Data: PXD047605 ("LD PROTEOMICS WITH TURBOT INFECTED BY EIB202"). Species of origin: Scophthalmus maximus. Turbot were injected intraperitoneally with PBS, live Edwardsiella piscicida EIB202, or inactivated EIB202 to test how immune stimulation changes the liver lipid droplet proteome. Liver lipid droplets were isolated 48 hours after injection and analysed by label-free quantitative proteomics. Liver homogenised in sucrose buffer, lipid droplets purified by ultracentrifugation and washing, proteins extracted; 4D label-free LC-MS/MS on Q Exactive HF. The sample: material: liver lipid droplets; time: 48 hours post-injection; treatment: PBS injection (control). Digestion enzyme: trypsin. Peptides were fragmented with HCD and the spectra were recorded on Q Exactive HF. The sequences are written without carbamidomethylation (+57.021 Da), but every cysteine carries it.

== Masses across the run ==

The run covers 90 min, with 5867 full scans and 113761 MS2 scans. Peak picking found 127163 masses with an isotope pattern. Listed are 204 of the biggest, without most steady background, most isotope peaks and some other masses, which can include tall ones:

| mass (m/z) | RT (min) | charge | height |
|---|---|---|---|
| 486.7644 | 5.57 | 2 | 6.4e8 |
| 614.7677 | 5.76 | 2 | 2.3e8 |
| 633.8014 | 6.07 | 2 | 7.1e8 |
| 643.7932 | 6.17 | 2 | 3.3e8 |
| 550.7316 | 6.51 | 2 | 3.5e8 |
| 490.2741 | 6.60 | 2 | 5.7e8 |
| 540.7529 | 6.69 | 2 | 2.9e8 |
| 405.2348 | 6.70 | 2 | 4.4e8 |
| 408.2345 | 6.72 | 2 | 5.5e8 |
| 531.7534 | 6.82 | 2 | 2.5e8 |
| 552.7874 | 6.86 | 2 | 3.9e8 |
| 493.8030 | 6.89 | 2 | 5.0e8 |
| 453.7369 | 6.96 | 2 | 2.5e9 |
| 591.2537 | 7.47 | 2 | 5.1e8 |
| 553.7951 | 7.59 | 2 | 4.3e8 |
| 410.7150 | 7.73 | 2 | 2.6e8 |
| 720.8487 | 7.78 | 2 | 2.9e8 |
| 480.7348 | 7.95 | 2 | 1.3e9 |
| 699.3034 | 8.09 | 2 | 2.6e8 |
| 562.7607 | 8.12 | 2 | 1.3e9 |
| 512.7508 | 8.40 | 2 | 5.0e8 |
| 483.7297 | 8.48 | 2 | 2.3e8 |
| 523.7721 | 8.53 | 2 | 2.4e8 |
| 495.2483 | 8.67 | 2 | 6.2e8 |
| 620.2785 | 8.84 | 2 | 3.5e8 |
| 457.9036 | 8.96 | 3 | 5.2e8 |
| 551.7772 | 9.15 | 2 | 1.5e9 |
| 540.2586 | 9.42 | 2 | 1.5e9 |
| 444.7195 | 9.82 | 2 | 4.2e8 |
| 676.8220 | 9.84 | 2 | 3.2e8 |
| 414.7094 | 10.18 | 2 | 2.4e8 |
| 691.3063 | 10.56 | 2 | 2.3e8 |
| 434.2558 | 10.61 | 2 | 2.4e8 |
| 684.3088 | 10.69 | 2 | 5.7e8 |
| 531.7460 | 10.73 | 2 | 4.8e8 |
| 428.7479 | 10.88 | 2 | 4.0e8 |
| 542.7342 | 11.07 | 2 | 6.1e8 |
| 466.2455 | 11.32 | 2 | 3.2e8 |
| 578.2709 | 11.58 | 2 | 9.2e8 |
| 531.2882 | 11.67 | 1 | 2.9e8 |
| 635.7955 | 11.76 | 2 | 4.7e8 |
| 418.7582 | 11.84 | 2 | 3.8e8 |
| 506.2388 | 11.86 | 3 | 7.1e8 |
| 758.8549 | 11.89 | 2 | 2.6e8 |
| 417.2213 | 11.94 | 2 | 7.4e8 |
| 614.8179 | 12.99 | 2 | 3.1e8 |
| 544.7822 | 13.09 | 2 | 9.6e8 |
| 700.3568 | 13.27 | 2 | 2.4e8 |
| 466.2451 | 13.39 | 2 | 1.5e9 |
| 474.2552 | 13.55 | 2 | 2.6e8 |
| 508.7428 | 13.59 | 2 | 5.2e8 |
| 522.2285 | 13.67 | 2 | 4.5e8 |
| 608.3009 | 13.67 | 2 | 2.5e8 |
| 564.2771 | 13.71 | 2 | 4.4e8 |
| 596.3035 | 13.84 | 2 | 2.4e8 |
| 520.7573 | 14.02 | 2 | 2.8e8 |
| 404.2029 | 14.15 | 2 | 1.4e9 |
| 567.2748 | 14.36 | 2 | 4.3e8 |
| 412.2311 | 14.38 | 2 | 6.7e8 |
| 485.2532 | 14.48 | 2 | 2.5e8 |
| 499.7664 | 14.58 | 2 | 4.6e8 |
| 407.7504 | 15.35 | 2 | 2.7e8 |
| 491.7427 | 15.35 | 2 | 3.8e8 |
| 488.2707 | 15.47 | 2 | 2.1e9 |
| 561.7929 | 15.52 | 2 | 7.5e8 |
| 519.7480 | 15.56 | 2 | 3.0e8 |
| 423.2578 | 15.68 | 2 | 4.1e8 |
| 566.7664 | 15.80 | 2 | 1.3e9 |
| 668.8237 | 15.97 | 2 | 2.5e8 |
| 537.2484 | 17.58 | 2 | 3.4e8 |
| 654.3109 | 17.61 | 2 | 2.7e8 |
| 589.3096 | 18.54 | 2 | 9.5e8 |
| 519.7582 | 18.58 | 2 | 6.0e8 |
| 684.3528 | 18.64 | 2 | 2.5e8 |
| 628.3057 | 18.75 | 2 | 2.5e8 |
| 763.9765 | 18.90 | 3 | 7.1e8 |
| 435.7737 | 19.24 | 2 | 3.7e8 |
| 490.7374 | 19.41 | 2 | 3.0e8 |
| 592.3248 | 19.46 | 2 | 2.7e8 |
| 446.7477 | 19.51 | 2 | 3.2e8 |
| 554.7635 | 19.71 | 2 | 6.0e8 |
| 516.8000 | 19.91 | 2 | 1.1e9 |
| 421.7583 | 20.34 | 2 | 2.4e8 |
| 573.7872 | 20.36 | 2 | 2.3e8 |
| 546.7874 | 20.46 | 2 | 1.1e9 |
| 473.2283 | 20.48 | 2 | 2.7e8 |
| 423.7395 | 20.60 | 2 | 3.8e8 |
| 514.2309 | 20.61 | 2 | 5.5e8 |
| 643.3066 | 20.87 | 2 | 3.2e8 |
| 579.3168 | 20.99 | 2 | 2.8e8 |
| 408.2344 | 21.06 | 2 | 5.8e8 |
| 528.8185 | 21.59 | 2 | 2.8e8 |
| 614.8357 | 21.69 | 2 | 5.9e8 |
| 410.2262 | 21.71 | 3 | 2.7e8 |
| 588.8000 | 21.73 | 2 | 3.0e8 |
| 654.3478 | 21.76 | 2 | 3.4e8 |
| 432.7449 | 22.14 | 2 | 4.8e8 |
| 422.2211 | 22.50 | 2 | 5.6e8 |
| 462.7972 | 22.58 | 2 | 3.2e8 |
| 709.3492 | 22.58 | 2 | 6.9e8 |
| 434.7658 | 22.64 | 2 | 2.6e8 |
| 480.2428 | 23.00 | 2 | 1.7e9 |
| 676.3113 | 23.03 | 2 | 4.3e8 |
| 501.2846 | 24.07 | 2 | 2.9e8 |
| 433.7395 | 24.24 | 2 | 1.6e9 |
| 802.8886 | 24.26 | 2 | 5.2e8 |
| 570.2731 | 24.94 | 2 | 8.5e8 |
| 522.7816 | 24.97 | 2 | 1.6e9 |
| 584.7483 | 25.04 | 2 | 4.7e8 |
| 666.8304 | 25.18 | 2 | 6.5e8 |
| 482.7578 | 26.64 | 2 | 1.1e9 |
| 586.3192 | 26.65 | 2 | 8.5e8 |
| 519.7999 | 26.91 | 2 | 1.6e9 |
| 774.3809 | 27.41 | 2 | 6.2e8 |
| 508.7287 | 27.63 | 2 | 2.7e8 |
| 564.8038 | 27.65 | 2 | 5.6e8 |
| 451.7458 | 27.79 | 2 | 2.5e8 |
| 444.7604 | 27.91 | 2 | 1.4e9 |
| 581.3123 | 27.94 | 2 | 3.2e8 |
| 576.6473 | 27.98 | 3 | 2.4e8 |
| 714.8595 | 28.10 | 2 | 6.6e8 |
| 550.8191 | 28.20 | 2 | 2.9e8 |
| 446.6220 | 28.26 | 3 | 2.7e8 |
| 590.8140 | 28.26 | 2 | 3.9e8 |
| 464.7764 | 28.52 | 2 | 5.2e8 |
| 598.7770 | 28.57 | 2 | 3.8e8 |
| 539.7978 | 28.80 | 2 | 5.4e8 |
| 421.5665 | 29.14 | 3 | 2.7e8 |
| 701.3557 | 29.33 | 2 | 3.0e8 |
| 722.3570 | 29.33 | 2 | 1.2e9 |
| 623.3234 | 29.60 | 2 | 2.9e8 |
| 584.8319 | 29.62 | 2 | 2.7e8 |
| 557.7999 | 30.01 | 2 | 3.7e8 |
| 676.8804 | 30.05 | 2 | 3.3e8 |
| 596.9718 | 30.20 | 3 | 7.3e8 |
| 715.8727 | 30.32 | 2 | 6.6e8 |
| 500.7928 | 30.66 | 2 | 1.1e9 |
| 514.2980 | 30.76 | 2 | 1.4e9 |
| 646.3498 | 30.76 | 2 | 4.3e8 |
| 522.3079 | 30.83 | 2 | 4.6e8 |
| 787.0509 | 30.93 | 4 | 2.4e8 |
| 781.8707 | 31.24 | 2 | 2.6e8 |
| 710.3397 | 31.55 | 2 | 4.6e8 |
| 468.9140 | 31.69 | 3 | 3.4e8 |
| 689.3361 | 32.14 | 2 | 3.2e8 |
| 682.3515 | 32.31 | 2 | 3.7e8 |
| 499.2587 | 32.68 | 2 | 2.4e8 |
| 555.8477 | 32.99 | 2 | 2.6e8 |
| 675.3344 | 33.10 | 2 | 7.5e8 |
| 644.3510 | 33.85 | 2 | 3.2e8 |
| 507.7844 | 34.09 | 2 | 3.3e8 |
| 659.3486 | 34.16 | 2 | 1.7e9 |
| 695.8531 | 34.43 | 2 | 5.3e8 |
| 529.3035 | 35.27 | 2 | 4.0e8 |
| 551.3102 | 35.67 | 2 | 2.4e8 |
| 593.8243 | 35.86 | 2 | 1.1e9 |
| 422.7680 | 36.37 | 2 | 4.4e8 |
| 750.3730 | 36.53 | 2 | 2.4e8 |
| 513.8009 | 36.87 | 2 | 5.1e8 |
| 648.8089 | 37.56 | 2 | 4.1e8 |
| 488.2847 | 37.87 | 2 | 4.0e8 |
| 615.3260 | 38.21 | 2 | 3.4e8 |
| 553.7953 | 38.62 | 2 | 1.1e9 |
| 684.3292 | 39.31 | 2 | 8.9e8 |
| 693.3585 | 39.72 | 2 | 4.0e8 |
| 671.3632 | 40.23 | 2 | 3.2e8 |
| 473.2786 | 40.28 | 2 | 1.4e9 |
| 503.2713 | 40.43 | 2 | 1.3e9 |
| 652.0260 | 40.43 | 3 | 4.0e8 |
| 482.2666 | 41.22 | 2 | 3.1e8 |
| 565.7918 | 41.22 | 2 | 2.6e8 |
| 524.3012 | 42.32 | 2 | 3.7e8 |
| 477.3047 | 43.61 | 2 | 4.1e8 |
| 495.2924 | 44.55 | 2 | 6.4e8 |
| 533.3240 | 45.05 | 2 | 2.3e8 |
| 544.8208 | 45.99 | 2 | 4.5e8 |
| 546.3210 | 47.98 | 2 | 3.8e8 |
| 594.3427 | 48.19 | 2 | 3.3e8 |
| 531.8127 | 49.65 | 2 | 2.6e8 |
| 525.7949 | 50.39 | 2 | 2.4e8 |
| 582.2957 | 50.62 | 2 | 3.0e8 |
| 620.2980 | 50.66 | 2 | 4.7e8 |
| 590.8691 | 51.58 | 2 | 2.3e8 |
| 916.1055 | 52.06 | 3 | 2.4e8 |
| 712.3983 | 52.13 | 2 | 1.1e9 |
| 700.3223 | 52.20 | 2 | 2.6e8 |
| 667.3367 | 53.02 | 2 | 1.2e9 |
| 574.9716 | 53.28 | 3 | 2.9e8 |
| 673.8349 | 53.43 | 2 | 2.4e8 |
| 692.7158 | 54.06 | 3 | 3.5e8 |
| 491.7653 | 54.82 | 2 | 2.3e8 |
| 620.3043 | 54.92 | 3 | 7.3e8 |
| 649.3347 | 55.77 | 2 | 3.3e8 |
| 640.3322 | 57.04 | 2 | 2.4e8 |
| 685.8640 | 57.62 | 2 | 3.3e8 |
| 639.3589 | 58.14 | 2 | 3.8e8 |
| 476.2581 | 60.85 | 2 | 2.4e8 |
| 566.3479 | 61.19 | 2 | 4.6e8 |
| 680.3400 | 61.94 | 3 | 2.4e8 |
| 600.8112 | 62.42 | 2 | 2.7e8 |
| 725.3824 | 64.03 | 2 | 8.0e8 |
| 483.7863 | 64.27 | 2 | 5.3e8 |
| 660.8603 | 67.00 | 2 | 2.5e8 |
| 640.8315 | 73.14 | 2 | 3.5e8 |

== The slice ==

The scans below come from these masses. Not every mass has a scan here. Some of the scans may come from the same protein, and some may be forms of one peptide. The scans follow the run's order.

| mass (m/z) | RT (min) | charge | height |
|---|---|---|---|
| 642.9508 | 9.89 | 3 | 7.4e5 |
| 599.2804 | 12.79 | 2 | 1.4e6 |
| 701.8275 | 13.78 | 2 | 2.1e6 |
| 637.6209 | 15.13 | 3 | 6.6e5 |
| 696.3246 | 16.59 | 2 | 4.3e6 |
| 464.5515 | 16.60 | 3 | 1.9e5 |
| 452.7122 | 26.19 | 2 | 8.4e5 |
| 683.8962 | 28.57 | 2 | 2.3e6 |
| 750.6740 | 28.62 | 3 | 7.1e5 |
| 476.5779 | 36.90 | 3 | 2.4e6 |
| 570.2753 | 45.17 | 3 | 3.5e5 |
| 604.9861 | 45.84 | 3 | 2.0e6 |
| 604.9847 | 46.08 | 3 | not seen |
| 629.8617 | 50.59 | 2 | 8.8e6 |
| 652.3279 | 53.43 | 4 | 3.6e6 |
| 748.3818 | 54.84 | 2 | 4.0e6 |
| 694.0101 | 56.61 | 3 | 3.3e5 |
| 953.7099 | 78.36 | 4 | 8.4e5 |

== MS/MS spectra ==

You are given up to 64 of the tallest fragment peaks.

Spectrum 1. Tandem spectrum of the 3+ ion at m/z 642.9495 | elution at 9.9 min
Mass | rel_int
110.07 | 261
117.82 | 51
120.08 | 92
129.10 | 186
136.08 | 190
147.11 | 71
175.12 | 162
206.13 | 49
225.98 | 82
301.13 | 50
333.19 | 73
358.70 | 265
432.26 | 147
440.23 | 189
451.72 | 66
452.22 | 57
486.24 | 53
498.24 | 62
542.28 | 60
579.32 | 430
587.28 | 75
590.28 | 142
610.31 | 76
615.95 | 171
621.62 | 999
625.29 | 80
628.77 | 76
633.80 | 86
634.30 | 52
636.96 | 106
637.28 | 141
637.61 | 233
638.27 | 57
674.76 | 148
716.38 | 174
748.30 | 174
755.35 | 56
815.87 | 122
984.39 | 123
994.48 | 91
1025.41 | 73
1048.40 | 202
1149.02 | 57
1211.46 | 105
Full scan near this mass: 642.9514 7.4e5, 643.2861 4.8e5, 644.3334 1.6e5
Peak identities: y1 +R (175.12); y3 +AS (333.19); y4 +V (432.26); y5 +F (579.32); y6 +H (716.38); y6(2+) (358.70); y7(2+) +Y (440.23); y8 +D (994.48); y10(2+) +GQ (590.28); b4 (486.24); b6 +M[+15.9949]D (748.30); b9 +GQD (1048.40); b10 +Y (1211.46); b11(2+) +H (674.76); parent-CH4SO(3+) (621.62); parent-H2O(3+) (636.96); parent-NH3(3+) (637.28); imm. H (110.07); imm. F (120.08); imm. Y (136.08)
Proposed peptide: REAEM[+15.9949]DGQDYHFVASR, probability 0.99

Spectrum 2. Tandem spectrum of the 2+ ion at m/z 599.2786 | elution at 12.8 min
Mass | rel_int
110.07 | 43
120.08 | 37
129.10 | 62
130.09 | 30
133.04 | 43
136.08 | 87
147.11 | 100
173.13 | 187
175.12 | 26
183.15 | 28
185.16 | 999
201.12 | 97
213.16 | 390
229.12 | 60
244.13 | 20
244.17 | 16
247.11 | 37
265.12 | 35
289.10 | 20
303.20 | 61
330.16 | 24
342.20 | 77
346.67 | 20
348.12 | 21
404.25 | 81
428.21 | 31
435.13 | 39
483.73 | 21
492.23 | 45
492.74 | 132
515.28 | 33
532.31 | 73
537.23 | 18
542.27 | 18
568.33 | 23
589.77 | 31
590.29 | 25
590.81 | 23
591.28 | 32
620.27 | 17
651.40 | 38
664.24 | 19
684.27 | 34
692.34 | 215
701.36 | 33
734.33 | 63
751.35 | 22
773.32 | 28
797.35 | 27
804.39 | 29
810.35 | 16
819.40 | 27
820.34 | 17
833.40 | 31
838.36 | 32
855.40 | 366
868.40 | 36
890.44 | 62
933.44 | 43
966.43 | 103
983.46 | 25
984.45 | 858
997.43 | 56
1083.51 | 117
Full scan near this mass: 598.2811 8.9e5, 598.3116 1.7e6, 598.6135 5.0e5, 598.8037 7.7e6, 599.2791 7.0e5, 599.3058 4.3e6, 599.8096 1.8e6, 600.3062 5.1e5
Peak identities: y1 +K (147.11); y4 +EM[+15.9949]N (537.23); y5 +M[+15.9949] (684.27); y6 +L (797.35); y7 +A (868.40); y8 +E (997.43); b2 +SI (201.12); b3 +E (330.16); y1-H2O (129.10); y1-NH3 (130.09); y2-NH3 (244.13); y5-CH4SO (620.27); y7-CH4SO (804.39); y8-CH4SO (933.44); a2 (173.13)
Proposed peptide: SIEALM[+15.9949]EM[+15.9949]NK, probability 0.90
Further peaks fit a co-eluting peptide: LVEYCQTGVK (2+, m/z 598.80): b2 (213.16); y3 (303.20); b3 (342.20); y4 (404.25); y5 (532.31); y6 (692.34); y7 (855.40); y8 (984.45); y9 (1083.51)

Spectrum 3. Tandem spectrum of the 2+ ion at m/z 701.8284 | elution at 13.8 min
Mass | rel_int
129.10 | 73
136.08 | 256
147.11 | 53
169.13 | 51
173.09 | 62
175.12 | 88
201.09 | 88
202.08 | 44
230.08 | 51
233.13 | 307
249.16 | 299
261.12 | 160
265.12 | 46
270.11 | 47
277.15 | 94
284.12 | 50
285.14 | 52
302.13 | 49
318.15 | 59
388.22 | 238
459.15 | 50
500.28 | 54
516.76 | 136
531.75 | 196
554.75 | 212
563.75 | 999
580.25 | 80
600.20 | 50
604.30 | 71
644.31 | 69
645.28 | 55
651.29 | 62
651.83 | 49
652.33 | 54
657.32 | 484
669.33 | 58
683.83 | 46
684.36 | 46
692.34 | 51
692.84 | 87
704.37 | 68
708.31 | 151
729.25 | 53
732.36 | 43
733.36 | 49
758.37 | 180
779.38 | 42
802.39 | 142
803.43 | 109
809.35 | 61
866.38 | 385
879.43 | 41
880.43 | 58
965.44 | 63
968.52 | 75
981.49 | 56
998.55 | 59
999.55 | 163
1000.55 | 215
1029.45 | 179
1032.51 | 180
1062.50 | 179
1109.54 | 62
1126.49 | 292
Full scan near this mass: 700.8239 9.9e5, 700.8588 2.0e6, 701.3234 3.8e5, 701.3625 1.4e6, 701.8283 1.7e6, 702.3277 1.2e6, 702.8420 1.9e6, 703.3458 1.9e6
Peak identities: y1 +R (175.12); y6 (580.25); y7 +A (651.29); y8 +G (708.31); y9 +T (809.35); y10 +G (866.38); y11 +Y (1029.45); y12 +P (1126.49); y12(2+) (563.75); y13(2+) +Y (645.28); b2 +LY (277.15); y8-CH4SO (644.31); y11-CH4SO (965.44); y12-CH4SO (1062.50); y12-CH4SO(2+) (531.75); y12-H2O(2+) (554.75); a2 (249.16); int GSG (202.08); int YP-CO (233.13); int YP (261.12); int PYG (318.15); imm. Y (136.08)
Proposed peptide: LYPYGTGAGM[+15.9949]GSGR, probability 0.99

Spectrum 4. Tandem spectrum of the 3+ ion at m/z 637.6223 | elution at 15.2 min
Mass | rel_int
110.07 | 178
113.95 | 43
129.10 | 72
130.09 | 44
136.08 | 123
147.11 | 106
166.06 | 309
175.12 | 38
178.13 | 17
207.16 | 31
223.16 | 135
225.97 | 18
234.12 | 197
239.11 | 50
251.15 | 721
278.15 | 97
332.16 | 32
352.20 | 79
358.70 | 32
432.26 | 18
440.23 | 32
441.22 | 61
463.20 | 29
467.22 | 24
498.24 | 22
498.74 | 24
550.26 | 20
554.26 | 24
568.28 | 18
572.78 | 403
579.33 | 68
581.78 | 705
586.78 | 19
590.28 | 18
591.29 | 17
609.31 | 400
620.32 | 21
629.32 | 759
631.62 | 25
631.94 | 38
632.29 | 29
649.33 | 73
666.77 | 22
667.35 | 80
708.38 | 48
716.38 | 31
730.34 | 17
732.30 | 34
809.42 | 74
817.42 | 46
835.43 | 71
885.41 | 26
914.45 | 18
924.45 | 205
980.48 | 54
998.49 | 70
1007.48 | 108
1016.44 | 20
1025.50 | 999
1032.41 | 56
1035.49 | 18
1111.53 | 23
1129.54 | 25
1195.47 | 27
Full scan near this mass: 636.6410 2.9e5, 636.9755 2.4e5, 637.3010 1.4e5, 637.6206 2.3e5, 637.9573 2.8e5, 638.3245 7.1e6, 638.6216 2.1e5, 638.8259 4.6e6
Relative to scan 1, the neutral mass is about 15.98 Da lighter. Recurring here: scan 1's y1, y4, y5, y6, y6(2+), y7(2+) and y10(2+). Moved by the same mass, divided by the ion's charge: scan 1's b6 to 732.30, b9 to 1032.41, b10 to 1195.47, b11(2+) to 666.77.
Peak identities: y1 +R (175.12); y4 +VAS (432.26); y5 +F (579.33); y6 +H (716.38); y6(2+) (358.70); y7(2+) +Y (440.23); y10(2+) +GQD (590.28); b6 (732.30); b9 +GQD (1032.41); b10 +Y (1195.47); b11(2+) +H (666.77); parent-H2O(3+) (631.62); parent-NH3(3+) (631.94); imm. H (110.07); imm. Y (136.08)
Proposed peptide: REAEMDGQDYHFVASR, probability 0.90
Further peaks fit a co-eluting peptide: IHTDTVPAYMK (2+, m/z 638.32): y1 (147.11); b2 (251.15); y2 (278.15); b3 (352.20); y3 (441.22); b4 (467.22); b5 (568.28); y5 (609.31); b6 (667.35); y6 (708.38); b8 (835.43); y8 (924.45); y9 (1025.50); b10 (1129.54)

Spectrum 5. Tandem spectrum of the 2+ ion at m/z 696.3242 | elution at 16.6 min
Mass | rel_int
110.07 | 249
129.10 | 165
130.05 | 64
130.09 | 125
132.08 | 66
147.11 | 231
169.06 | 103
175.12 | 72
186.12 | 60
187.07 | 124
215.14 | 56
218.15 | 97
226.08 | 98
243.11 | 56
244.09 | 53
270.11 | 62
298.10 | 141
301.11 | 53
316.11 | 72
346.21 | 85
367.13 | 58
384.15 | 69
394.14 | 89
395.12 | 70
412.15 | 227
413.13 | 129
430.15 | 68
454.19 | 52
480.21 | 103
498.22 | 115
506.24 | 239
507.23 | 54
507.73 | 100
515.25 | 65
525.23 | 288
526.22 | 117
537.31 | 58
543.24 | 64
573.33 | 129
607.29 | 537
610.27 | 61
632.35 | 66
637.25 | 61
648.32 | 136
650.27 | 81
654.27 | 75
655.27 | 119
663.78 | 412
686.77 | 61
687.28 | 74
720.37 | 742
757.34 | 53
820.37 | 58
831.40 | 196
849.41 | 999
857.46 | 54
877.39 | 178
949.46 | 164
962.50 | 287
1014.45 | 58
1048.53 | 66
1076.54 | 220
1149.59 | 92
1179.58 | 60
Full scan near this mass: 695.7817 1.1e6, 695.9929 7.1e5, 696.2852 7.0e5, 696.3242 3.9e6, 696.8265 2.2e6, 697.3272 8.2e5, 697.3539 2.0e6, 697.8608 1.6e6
Peak identities: y1 +K (147.11); y2 +A (218.15); y3 +Q (346.21); y4 +C (506.24); y5 +T (607.29); y6 +L (720.37); y7 +E (849.41); y8 +L (962.50); y9 +N (1076.54); b2 +EG (187.07); b3 +E (316.11); b4 +N (430.15); b5 +L (543.24); y1-H2O (129.10); y1-NH3 (130.09); y7-H2O (831.40); b2-H2O (169.06); b3-H2O (298.10); b4-H2O (412.15); b4-NH3 (413.13); b5-H2O (525.23); b6-H2O (654.27); a5 (515.25); int LT (215.14); int EN-H2O (226.08); int EN (244.09); int GEN (301.11)
Proposed peptide: EGENLELTCQAK, probability 0.99

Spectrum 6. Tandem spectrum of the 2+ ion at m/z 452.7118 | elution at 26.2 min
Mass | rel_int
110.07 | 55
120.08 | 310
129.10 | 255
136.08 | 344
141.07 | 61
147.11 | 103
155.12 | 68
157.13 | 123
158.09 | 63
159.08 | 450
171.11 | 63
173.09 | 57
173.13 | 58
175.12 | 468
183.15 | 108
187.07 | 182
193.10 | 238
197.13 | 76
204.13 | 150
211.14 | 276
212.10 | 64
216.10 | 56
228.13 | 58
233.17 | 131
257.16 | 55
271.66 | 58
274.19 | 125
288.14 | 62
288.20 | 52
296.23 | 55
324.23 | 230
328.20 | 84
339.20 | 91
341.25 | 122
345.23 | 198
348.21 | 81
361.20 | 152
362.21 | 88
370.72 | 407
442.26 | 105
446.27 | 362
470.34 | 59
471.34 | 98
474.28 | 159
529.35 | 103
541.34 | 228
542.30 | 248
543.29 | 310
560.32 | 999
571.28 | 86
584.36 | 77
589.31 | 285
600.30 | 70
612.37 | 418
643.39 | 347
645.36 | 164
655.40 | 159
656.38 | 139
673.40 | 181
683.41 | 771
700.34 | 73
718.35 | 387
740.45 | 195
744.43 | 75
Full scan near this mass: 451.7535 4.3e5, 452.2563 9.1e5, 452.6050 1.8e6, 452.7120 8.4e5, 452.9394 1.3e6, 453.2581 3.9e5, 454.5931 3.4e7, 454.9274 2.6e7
Peak identities: y1 +R (175.12); y2 +W (361.20); y3 +L (474.28); y4 +D (589.31); y5 +E (718.35); b2 +DA (187.07); y1-NH3 (158.09); y5-H2O (700.34); a2 (159.08)
Proposed peptide: DAEDLWR, probability 0.85
Further peaks fit a co-eluting peptide: KLEAVAAINTAVR (3+, m/z 452.60): y2 (274.19); y3 (345.23); b4 (442.26); y4 (446.27); b5 (541.34); y5 (560.32); b6 (612.37); y6 (673.40); b7 (683.41); y7 (744.43)

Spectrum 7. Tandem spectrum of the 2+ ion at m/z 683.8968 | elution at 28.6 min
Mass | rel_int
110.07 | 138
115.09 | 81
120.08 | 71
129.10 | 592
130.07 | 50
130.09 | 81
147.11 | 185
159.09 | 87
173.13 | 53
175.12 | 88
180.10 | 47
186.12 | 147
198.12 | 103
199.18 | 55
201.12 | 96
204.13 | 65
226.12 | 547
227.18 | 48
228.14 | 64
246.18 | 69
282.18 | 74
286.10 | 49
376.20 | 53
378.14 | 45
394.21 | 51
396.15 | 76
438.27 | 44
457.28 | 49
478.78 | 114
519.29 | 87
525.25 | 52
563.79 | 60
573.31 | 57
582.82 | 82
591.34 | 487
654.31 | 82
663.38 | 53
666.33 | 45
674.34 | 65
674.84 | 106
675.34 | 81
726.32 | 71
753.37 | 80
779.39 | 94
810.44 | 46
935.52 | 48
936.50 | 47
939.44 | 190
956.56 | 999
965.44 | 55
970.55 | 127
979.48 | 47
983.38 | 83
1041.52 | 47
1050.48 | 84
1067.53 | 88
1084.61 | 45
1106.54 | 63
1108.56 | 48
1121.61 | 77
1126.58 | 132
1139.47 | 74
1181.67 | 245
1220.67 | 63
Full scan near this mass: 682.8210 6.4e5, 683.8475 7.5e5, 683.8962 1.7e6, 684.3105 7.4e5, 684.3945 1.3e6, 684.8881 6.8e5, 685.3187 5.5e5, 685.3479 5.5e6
Peak identities: y1 +K (147.11); y2 +V (246.18); y4 +SW (519.29); y8 (956.56); y8(2+) (478.78); y9 +Q (1084.61); y10 +P (1181.67); y10(2+) (591.34); b2 +GK (186.12); b10 (1121.61); b11 +V (1220.67); y1-H2O (129.10); y1-NH3 (130.09); y10-NH3(2+) (582.82); b4-NH3 (394.21); int PQLV (438.27); int PQPQLV (663.38); imm. W (159.09)
Proposed peptide: GKPQPQLVSWVK, probability 0.99

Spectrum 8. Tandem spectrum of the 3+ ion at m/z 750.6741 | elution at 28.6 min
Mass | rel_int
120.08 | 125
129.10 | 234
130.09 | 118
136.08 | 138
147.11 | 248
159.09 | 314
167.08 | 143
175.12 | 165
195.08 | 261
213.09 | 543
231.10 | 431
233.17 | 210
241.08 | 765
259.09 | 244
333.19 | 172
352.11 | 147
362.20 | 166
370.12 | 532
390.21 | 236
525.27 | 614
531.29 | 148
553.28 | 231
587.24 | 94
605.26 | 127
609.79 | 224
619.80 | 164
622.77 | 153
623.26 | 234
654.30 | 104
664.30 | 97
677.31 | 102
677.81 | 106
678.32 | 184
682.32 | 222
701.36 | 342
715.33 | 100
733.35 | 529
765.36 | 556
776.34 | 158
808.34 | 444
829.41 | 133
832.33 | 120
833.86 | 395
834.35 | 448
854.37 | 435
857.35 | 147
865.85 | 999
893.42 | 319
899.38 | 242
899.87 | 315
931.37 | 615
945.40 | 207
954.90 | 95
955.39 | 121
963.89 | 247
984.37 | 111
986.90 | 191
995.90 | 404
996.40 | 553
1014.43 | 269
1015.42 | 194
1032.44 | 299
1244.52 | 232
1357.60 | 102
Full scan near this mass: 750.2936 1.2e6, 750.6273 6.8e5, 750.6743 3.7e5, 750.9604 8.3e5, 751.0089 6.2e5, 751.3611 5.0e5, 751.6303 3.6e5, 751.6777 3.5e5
Peak identities: y1 +R (175.12); y4 +EQV (531.29); y5 +M[+15.9949] (678.32); y6 +S (765.36); y7 +Q (893.42); y10(2+) +PDL (609.79); b7 (832.33); b8 +L (945.40); b9 +S (1032.44); b11 +PD (1244.52); b11(2+) (622.77); b12 +L (1357.60); y6-CH4SO (701.36); y7-CH4SO (829.41); b9-H2O (1014.43); a2 (233.17); imm. F (120.08)
Proposed peptide: IFCCHGGLSPDLQSM[+15.9949]EQVR, probability 0.99

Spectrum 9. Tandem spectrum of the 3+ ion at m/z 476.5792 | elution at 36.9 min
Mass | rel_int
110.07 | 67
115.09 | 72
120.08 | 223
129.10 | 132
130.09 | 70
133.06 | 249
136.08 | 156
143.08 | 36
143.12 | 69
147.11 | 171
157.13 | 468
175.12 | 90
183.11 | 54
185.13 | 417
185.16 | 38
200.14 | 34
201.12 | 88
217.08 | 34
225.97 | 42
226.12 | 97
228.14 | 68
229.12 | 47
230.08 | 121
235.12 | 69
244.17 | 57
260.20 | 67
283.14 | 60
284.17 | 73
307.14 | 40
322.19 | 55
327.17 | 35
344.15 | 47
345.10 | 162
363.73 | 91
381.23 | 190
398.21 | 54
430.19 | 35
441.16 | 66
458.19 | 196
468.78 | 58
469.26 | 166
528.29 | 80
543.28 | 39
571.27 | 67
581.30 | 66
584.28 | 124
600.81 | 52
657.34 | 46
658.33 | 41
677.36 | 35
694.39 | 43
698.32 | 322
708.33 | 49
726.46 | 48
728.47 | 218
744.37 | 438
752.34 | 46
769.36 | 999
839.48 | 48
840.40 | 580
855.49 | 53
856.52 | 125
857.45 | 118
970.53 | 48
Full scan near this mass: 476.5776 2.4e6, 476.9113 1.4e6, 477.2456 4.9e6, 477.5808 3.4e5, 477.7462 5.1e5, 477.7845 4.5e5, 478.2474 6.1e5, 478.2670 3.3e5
Peak identities: y1 +K (147.11); y2 +H (284.17); y3 +P (381.23); y4 +F (528.29); y5 +E (657.34); y6 +S (744.37); y7 +I (857.45); y8 +L (970.53); y9(2+) +D (543.28); b2 +IN (228.14); b4 +DD (458.19); b5 +L (571.27); y1-H2O (129.10); y1-NH3 (130.09); b4-NH3 (441.16); a2 (200.14); a4 (430.19); int DDL (344.15); int NDD (345.10); imm. H (110.07); imm. F (120.08)
Proposed peptide: INDDLISEFPHK, probability 0.99

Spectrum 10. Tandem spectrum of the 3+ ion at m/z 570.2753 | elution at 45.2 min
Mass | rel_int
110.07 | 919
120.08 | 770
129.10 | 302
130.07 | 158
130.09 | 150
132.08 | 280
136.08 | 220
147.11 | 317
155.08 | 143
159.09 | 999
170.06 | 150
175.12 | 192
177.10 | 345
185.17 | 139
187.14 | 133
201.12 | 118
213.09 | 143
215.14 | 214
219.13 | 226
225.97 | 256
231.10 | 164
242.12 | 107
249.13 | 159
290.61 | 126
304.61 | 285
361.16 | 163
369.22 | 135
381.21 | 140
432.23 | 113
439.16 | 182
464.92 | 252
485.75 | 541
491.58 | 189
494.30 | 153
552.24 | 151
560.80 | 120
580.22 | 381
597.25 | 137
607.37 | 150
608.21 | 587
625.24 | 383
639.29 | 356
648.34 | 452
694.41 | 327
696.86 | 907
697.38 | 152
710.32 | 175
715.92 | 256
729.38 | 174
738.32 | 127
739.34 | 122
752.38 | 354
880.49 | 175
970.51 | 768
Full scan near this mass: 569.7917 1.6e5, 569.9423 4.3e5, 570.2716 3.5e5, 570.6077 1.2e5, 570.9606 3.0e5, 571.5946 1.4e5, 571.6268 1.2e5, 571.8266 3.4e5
Peak identities: nothing assigned
Proposed peptide: unassigned

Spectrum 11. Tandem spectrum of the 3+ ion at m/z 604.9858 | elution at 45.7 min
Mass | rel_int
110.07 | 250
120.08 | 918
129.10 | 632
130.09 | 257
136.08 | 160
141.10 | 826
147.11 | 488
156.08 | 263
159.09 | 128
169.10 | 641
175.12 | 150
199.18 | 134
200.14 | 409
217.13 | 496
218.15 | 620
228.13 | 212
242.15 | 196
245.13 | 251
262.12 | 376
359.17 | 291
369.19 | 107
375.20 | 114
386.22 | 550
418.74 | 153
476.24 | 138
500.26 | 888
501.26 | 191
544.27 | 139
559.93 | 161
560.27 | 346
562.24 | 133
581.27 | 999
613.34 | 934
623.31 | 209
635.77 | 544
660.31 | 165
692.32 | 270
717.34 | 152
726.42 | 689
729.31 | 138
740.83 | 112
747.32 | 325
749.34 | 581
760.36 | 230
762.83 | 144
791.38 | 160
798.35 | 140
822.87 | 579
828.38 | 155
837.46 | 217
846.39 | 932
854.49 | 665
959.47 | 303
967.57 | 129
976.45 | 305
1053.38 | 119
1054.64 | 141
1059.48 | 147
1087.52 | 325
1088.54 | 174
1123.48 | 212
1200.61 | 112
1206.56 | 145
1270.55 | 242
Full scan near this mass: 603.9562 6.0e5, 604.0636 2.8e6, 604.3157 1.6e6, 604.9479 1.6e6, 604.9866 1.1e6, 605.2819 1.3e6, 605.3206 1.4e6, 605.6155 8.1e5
Peak identities: y1 +R (175.12); y3 +PN (386.22); y4 +N (500.26); y5 +L (613.34); y6 +L (726.42); y7 +Q (854.49); y8 +I (967.57); b7 (747.32); b8 +V (846.39); b9 +I (959.47); b10 +Q (1087.52); b10(2+) (544.27); b11 +L (1200.61); y3-NH3 (369.19); y7-NH3 (837.46); b7-H2O (729.31); b8-H2O (828.38)
Proposed peptide: VKDSDDSVIQLLNPNR, probability 0.98
Further peaks fit a co-eluting peptide: APFNIFM[+15.9949]SEHFEEAK (3+, m/z 604.95): y1 (147.11); b2 (169.10); y2 (218.15); y4 (476.24); y5 (623.31); y6 (760.36); y9 (1123.48); y10 (1270.55)

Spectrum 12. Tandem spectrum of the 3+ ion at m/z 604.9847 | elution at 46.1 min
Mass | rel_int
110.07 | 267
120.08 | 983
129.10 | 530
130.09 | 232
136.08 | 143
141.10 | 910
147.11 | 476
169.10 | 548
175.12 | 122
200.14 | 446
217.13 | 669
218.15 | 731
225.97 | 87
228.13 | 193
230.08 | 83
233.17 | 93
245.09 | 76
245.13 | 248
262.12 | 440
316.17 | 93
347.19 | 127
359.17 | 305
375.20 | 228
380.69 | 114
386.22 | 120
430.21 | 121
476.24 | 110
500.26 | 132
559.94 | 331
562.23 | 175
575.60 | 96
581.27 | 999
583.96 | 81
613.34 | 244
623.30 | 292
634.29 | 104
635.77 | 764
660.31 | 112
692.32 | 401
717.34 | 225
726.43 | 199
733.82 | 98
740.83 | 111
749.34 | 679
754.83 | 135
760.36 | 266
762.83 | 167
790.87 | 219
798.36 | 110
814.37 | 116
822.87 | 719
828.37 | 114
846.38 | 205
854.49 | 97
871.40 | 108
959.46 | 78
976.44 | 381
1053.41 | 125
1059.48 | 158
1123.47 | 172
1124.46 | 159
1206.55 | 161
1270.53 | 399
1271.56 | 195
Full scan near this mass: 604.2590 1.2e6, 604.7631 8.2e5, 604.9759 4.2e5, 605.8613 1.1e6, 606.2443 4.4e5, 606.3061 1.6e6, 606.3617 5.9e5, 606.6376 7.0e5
The same precursor as scan 11 and at about the same time. Recurring here: that scan's b8, y1, y3, y4, y5, y6 and y7.
Peak identities: y1 +R (175.12); y3 +PN (386.22); y4 +N (500.26); y5 +L (613.34); y6 +L (726.43); y7 +Q (854.49); b8 (846.38); b8-H2O (828.37)
Proposed peptide: VKDSDDSVIQLLNPNR, probability 0.90
Further peaks fit a co-eluting peptide: APFNIFM[+15.9949]SEHFEEAK (3+, m/z 604.95): y1 (147.11); b2 (169.10); y2 (218.15); b3 (316.17); y3 (347.19); b4 (430.21); y4 (476.24); y5 (623.30); y6 (760.36); y8 (976.44); y9 (1123.47)

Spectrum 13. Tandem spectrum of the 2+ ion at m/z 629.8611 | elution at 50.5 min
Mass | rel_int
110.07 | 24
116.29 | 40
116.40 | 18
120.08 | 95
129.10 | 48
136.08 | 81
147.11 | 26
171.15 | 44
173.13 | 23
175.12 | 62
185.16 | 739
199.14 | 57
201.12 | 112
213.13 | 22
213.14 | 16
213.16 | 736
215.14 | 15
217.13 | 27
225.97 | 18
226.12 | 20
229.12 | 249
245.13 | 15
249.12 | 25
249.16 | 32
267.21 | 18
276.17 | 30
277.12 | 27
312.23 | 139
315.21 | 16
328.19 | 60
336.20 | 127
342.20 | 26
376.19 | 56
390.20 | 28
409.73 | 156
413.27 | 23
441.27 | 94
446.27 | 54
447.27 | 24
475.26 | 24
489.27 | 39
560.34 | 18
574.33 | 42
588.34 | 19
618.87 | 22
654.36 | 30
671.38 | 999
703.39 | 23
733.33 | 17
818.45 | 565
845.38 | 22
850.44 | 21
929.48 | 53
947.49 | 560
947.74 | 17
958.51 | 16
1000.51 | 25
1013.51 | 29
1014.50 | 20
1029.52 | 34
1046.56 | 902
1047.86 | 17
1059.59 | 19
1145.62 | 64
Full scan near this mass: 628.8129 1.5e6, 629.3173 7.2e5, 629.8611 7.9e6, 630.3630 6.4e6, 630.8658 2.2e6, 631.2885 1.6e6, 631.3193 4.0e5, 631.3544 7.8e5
Peak identities: y1 +R (175.12); y2 +T (276.17); y4 +GL (446.27); y5 +Q (574.33); y6 +P (671.38); y6(2+) (336.20); y7 +F (818.45); y7(2+) (409.73); y8 +E (947.49); y9 +V (1046.56); y10 +V (1145.62); b2 +IV (213.16); b3 +V (312.23); b4 +E (441.27); b5 +F (588.34); y8-H2O (929.48); a2 (185.16); a4 (413.27); a5 (560.34); int VV-CO (171.15); int VV (199.14); int VE-CO (201.12); int LT (215.14); int FP-CO (217.13); int PQ (226.12); int VE (229.12); int FP (245.13); int EF-CO (249.12); int EF (277.12); int VVE (328.19); int VEF (376.19); int VVEF (475.26); imm. F (120.08)
Proposed peptide: IVVEFPQGLTR, probability 0.99

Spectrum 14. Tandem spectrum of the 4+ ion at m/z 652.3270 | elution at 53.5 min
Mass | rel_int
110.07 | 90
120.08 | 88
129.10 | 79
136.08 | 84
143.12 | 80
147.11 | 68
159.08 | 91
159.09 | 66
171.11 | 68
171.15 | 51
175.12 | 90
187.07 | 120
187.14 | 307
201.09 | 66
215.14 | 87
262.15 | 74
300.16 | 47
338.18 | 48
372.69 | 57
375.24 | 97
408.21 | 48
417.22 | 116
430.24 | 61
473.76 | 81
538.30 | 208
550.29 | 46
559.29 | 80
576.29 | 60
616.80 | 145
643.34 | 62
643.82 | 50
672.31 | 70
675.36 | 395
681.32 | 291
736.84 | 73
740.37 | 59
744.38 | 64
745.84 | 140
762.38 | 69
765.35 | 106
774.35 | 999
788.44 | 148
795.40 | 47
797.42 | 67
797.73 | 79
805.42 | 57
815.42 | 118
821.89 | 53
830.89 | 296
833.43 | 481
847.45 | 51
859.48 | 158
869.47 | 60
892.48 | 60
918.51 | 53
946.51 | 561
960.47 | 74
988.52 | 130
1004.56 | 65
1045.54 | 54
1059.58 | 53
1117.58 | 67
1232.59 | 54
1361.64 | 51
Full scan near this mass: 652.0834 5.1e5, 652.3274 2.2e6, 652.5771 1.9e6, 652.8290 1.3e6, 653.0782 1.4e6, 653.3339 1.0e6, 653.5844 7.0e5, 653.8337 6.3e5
Peak identities: y1 +R (175.12); y2 +S (262.15); y3 +L (375.24); y4 +Y (538.30); y6 +LH (788.44); y7 +A (859.48); y7(2+) (430.24); y8 +E (988.52); y9(2+) +E (559.29); y10 +D (1232.59); y10(2+) (616.80); y11 +E (1361.64); y11(2+) (681.32); y12(2+) +E (745.84); y13(2+) +G (774.35); y14(2+) +L (830.89); b5 (576.29); b6 +V (675.36); b6(2+) (338.18); b7 +S (762.38); b8 +A (833.43); b8(2+) (417.22); b9 +L (946.51); b9(2+) (473.76); y9-H2O(2+) (550.29); y11-H2O(2+) (672.31); y12-H2O(2+) (736.84); y13-H2O(2+) (765.35); y14-H2O(2+) (821.89); b7-H2O (744.38); b7-H2O(2+) (372.69); b8-H2O (815.42); b8-H2O(2+) (408.21); a9 (918.51); int LG-CO (143.12); int SA (159.08); int LG (171.11); int GE (187.07); int EA (201.09); int LGE (300.16); imm. H (110.07); imm. Y (136.08)
Proposed peptide: VNHPQVSALLGEEDEEALHYLSR, probability 0.99

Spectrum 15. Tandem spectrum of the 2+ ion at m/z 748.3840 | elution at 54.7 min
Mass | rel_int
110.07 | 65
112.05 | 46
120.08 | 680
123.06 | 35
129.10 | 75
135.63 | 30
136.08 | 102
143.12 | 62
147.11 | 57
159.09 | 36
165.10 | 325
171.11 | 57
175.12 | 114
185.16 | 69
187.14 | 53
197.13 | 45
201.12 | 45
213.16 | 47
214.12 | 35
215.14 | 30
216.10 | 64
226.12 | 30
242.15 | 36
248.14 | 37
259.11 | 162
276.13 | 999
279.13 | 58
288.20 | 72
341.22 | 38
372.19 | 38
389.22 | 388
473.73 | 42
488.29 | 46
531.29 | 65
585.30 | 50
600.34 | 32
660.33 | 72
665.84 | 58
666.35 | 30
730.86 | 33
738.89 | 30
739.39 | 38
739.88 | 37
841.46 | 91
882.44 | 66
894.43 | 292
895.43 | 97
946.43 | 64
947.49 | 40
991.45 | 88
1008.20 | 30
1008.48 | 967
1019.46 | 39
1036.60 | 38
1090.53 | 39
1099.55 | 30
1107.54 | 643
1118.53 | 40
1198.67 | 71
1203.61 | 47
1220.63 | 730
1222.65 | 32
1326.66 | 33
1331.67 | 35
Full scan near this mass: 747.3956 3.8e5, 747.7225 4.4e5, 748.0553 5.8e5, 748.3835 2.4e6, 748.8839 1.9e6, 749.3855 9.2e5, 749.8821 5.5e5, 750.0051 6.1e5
Peak identities: y1 +R (175.12); y2 +L (288.20); y4 +NE (531.29); y5 +E (660.33); y7 +FS (894.43); y8 +N (1008.48); y9 +V (1107.54); y10 +L (1220.63); b2 +FQ (276.13); b3 +L (389.22); b4 +V (488.29); y8-NH3 (991.45); y10-NH3 (1203.61); y11-NH3 (1331.67); y11-H2O(2+) (665.84); b2-NH3 (259.11); b3-NH3 (372.19); b5-NH3 (585.30); a2 (248.14); int LV-CO (185.16); int LV (213.16); int VN (214.12); int QL (242.15); int QLV (341.22); imm. F (120.08)
Proposed peptide: FQLVNFSENELR, probability 0.99

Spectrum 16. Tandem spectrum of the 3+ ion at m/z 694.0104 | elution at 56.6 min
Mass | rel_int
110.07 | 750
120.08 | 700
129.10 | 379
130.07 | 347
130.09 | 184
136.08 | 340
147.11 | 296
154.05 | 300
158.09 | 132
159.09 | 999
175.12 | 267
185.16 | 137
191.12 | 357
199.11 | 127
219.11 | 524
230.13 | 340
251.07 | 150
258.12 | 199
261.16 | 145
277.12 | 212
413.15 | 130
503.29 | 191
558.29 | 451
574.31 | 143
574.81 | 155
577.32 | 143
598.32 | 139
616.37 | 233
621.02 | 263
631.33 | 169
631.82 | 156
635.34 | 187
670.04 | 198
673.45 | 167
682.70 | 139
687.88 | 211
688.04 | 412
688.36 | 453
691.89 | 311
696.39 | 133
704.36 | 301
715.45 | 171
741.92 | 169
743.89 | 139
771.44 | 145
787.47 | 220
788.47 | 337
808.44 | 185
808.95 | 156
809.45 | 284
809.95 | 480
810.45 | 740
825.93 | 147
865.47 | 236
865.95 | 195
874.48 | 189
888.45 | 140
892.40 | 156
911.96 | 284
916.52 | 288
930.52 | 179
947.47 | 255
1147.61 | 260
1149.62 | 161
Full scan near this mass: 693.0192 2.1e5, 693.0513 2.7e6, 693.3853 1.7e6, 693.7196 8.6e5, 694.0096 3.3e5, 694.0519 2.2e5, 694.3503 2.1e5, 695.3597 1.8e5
Peak identities: y1 +K (147.11); y2 +N (261.16); y5 +PAE (558.29); y10 (1147.61); y10(2+) (574.31); y11(2+) +N (631.33); y14(2+) +FEL (825.93); y16(2+) +GD (911.96); y17(2+) +A (947.47); b2 +WA (258.12); y1-H2O (129.10); y1-NH3 (130.09); y13-NH3(2+) (743.89); a2 (230.13); imm. H (110.07); imm. F (120.08); imm. W (159.09); y10(2+) iso1 (574.81)
Proposed peptide: WAGDFELNPELHLPAENK, probability 0.99

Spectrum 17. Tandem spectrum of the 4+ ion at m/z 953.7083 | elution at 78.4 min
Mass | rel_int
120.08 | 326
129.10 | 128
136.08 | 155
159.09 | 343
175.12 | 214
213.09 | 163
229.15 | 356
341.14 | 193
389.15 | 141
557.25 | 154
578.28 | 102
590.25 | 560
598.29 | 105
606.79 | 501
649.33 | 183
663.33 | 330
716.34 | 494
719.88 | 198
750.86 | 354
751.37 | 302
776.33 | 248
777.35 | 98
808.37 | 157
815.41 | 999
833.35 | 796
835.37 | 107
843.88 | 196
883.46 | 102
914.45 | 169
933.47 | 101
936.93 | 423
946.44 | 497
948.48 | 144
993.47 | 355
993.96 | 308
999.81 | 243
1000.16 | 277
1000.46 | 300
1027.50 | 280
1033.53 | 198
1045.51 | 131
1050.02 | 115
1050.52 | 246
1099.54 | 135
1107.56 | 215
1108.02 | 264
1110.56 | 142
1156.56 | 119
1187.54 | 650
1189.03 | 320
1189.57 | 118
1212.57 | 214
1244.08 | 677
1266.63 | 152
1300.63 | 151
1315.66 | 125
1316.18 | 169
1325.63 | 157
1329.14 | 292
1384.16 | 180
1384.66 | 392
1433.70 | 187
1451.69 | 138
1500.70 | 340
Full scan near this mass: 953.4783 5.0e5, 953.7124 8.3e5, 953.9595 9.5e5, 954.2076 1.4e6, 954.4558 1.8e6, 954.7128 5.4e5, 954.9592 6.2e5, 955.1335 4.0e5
Peak identities: y1 +R (175.12); y5 (590.25); y6 +W (776.33); y7 +G (833.35); y8 +L (946.44); y9 +V (1045.51); y13 (1500.70); y13(2+) (750.86); y14(2+) +D (808.37); y15(2+) +A (843.88); y16(2+) +W (936.93); y17(2+) +L (993.47); y18(2+) +L (1050.02); y20(2+) +CD (1187.54); y21(2+) +L (1244.08); y22(2+) +L (1300.63); y23(2+) +G (1329.14); y26(3+) +PDQ (999.81); b6 (716.34); b7 +V (815.41); b9 +PD (1027.50); b10(2+) +Q (578.28); b11 +G (1212.57); b11(2+) (606.79); b12 +L (1325.63); b12(2+) (663.33); b13(2+) +L (719.88); b20(2+) (1156.56); b24(2+) (1384.16); b25(2+) +V (1433.70); y15-NH3(2+) (835.37); y24-NH3(2+) (1384.66); b11-NH3(2+) (598.29); int PD (213.09); int LCD (389.15); imm. W (159.09); y18(2+) iso1 (1050.52)
Proposed peptide: VM[+15.9949]RPTDVPDQGLLCDLLWADPDKDVLGWGENDR, probability 0.99

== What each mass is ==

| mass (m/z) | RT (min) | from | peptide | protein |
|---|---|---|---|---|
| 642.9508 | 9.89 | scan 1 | REAEM[+15.9949]DGQDYHFVASR | Discs, large homolog 3 (Drosophila) (A0A6A4T6B8) |
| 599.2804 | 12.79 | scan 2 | SIEALM[+15.9949]EM[+15.9949]NK | Discs, large homolog 3 (Drosophila) (A0A6A4T6B8) |
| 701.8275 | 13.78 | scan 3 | LYPYGTGAGM[+15.9949]GSGR | ppp1caa |
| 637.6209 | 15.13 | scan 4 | REAEMDGQDYHFVASR | Discs, large homolog 3 (Drosophila) (A0A6A4T6B8) |
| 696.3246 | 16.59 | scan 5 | EGENLELTCQAK | cadm1a |
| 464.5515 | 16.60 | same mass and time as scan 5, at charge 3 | EGENLELTCQAK | cadm1a |
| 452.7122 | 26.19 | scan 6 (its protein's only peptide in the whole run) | DAEDLWR | AhpC-TSA 2 domain containing protein (A0A2U9CMV9) (rests on one peptide) |
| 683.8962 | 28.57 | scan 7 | GKPQPQLVSWVK | cadm1a |
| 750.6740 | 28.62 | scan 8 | IFCCHGGLSPDLQSM[+15.9949]EQVR | a variant or close relative of ppp1caa |
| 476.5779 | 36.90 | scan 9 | INDDLISEFPHK | Discs, large homolog 3 (Drosophila) (A0A6A4T6B8) |
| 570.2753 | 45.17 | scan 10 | not assigned | - |
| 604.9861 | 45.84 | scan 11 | VKDSDDSVIQLLNPNR | cadm1a |
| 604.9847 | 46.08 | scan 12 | VKDSDDSVIQLLNPNR | cadm1a |
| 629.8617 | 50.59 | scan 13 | IVVEFPQGLTR | cadm1a |
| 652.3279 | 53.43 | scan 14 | VNHPQVSALLGEEDEEALHYLSR | SET |
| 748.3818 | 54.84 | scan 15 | FQLVNFSENELR | cadm1a |
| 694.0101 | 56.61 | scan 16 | WAGDFELNPELHLPAENK | nrd1b |
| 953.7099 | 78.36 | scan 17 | VM[+15.9949]RPTDVPDQGLLCDLLWADPDKDVLGWGENDR | ppp1caa |

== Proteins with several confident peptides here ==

- Scans 1, 2, 4 and 9: 3 peptides of Discs, large homolog 3 (Drosophila) (F2P81_008083, A0A6A4T6B8). These scans cover residues 1132-1143, 1156-1171 and 1239-1248 of its 1309 residues.
- Scans 3, 8 and 17: 3 peptides of Serine/threonine-protein phosphatase (ppp1caa, A0A8D3DZ47) or of its close relatives.
- Scans 5, 7, 11, 12, 13 and 15: 5 peptides of Cell adhesion molecule 1 (cadm1a, A0A8D3DSY2). These scans cover residues 91-106, 122-133 and 272-306 of its 480 residues.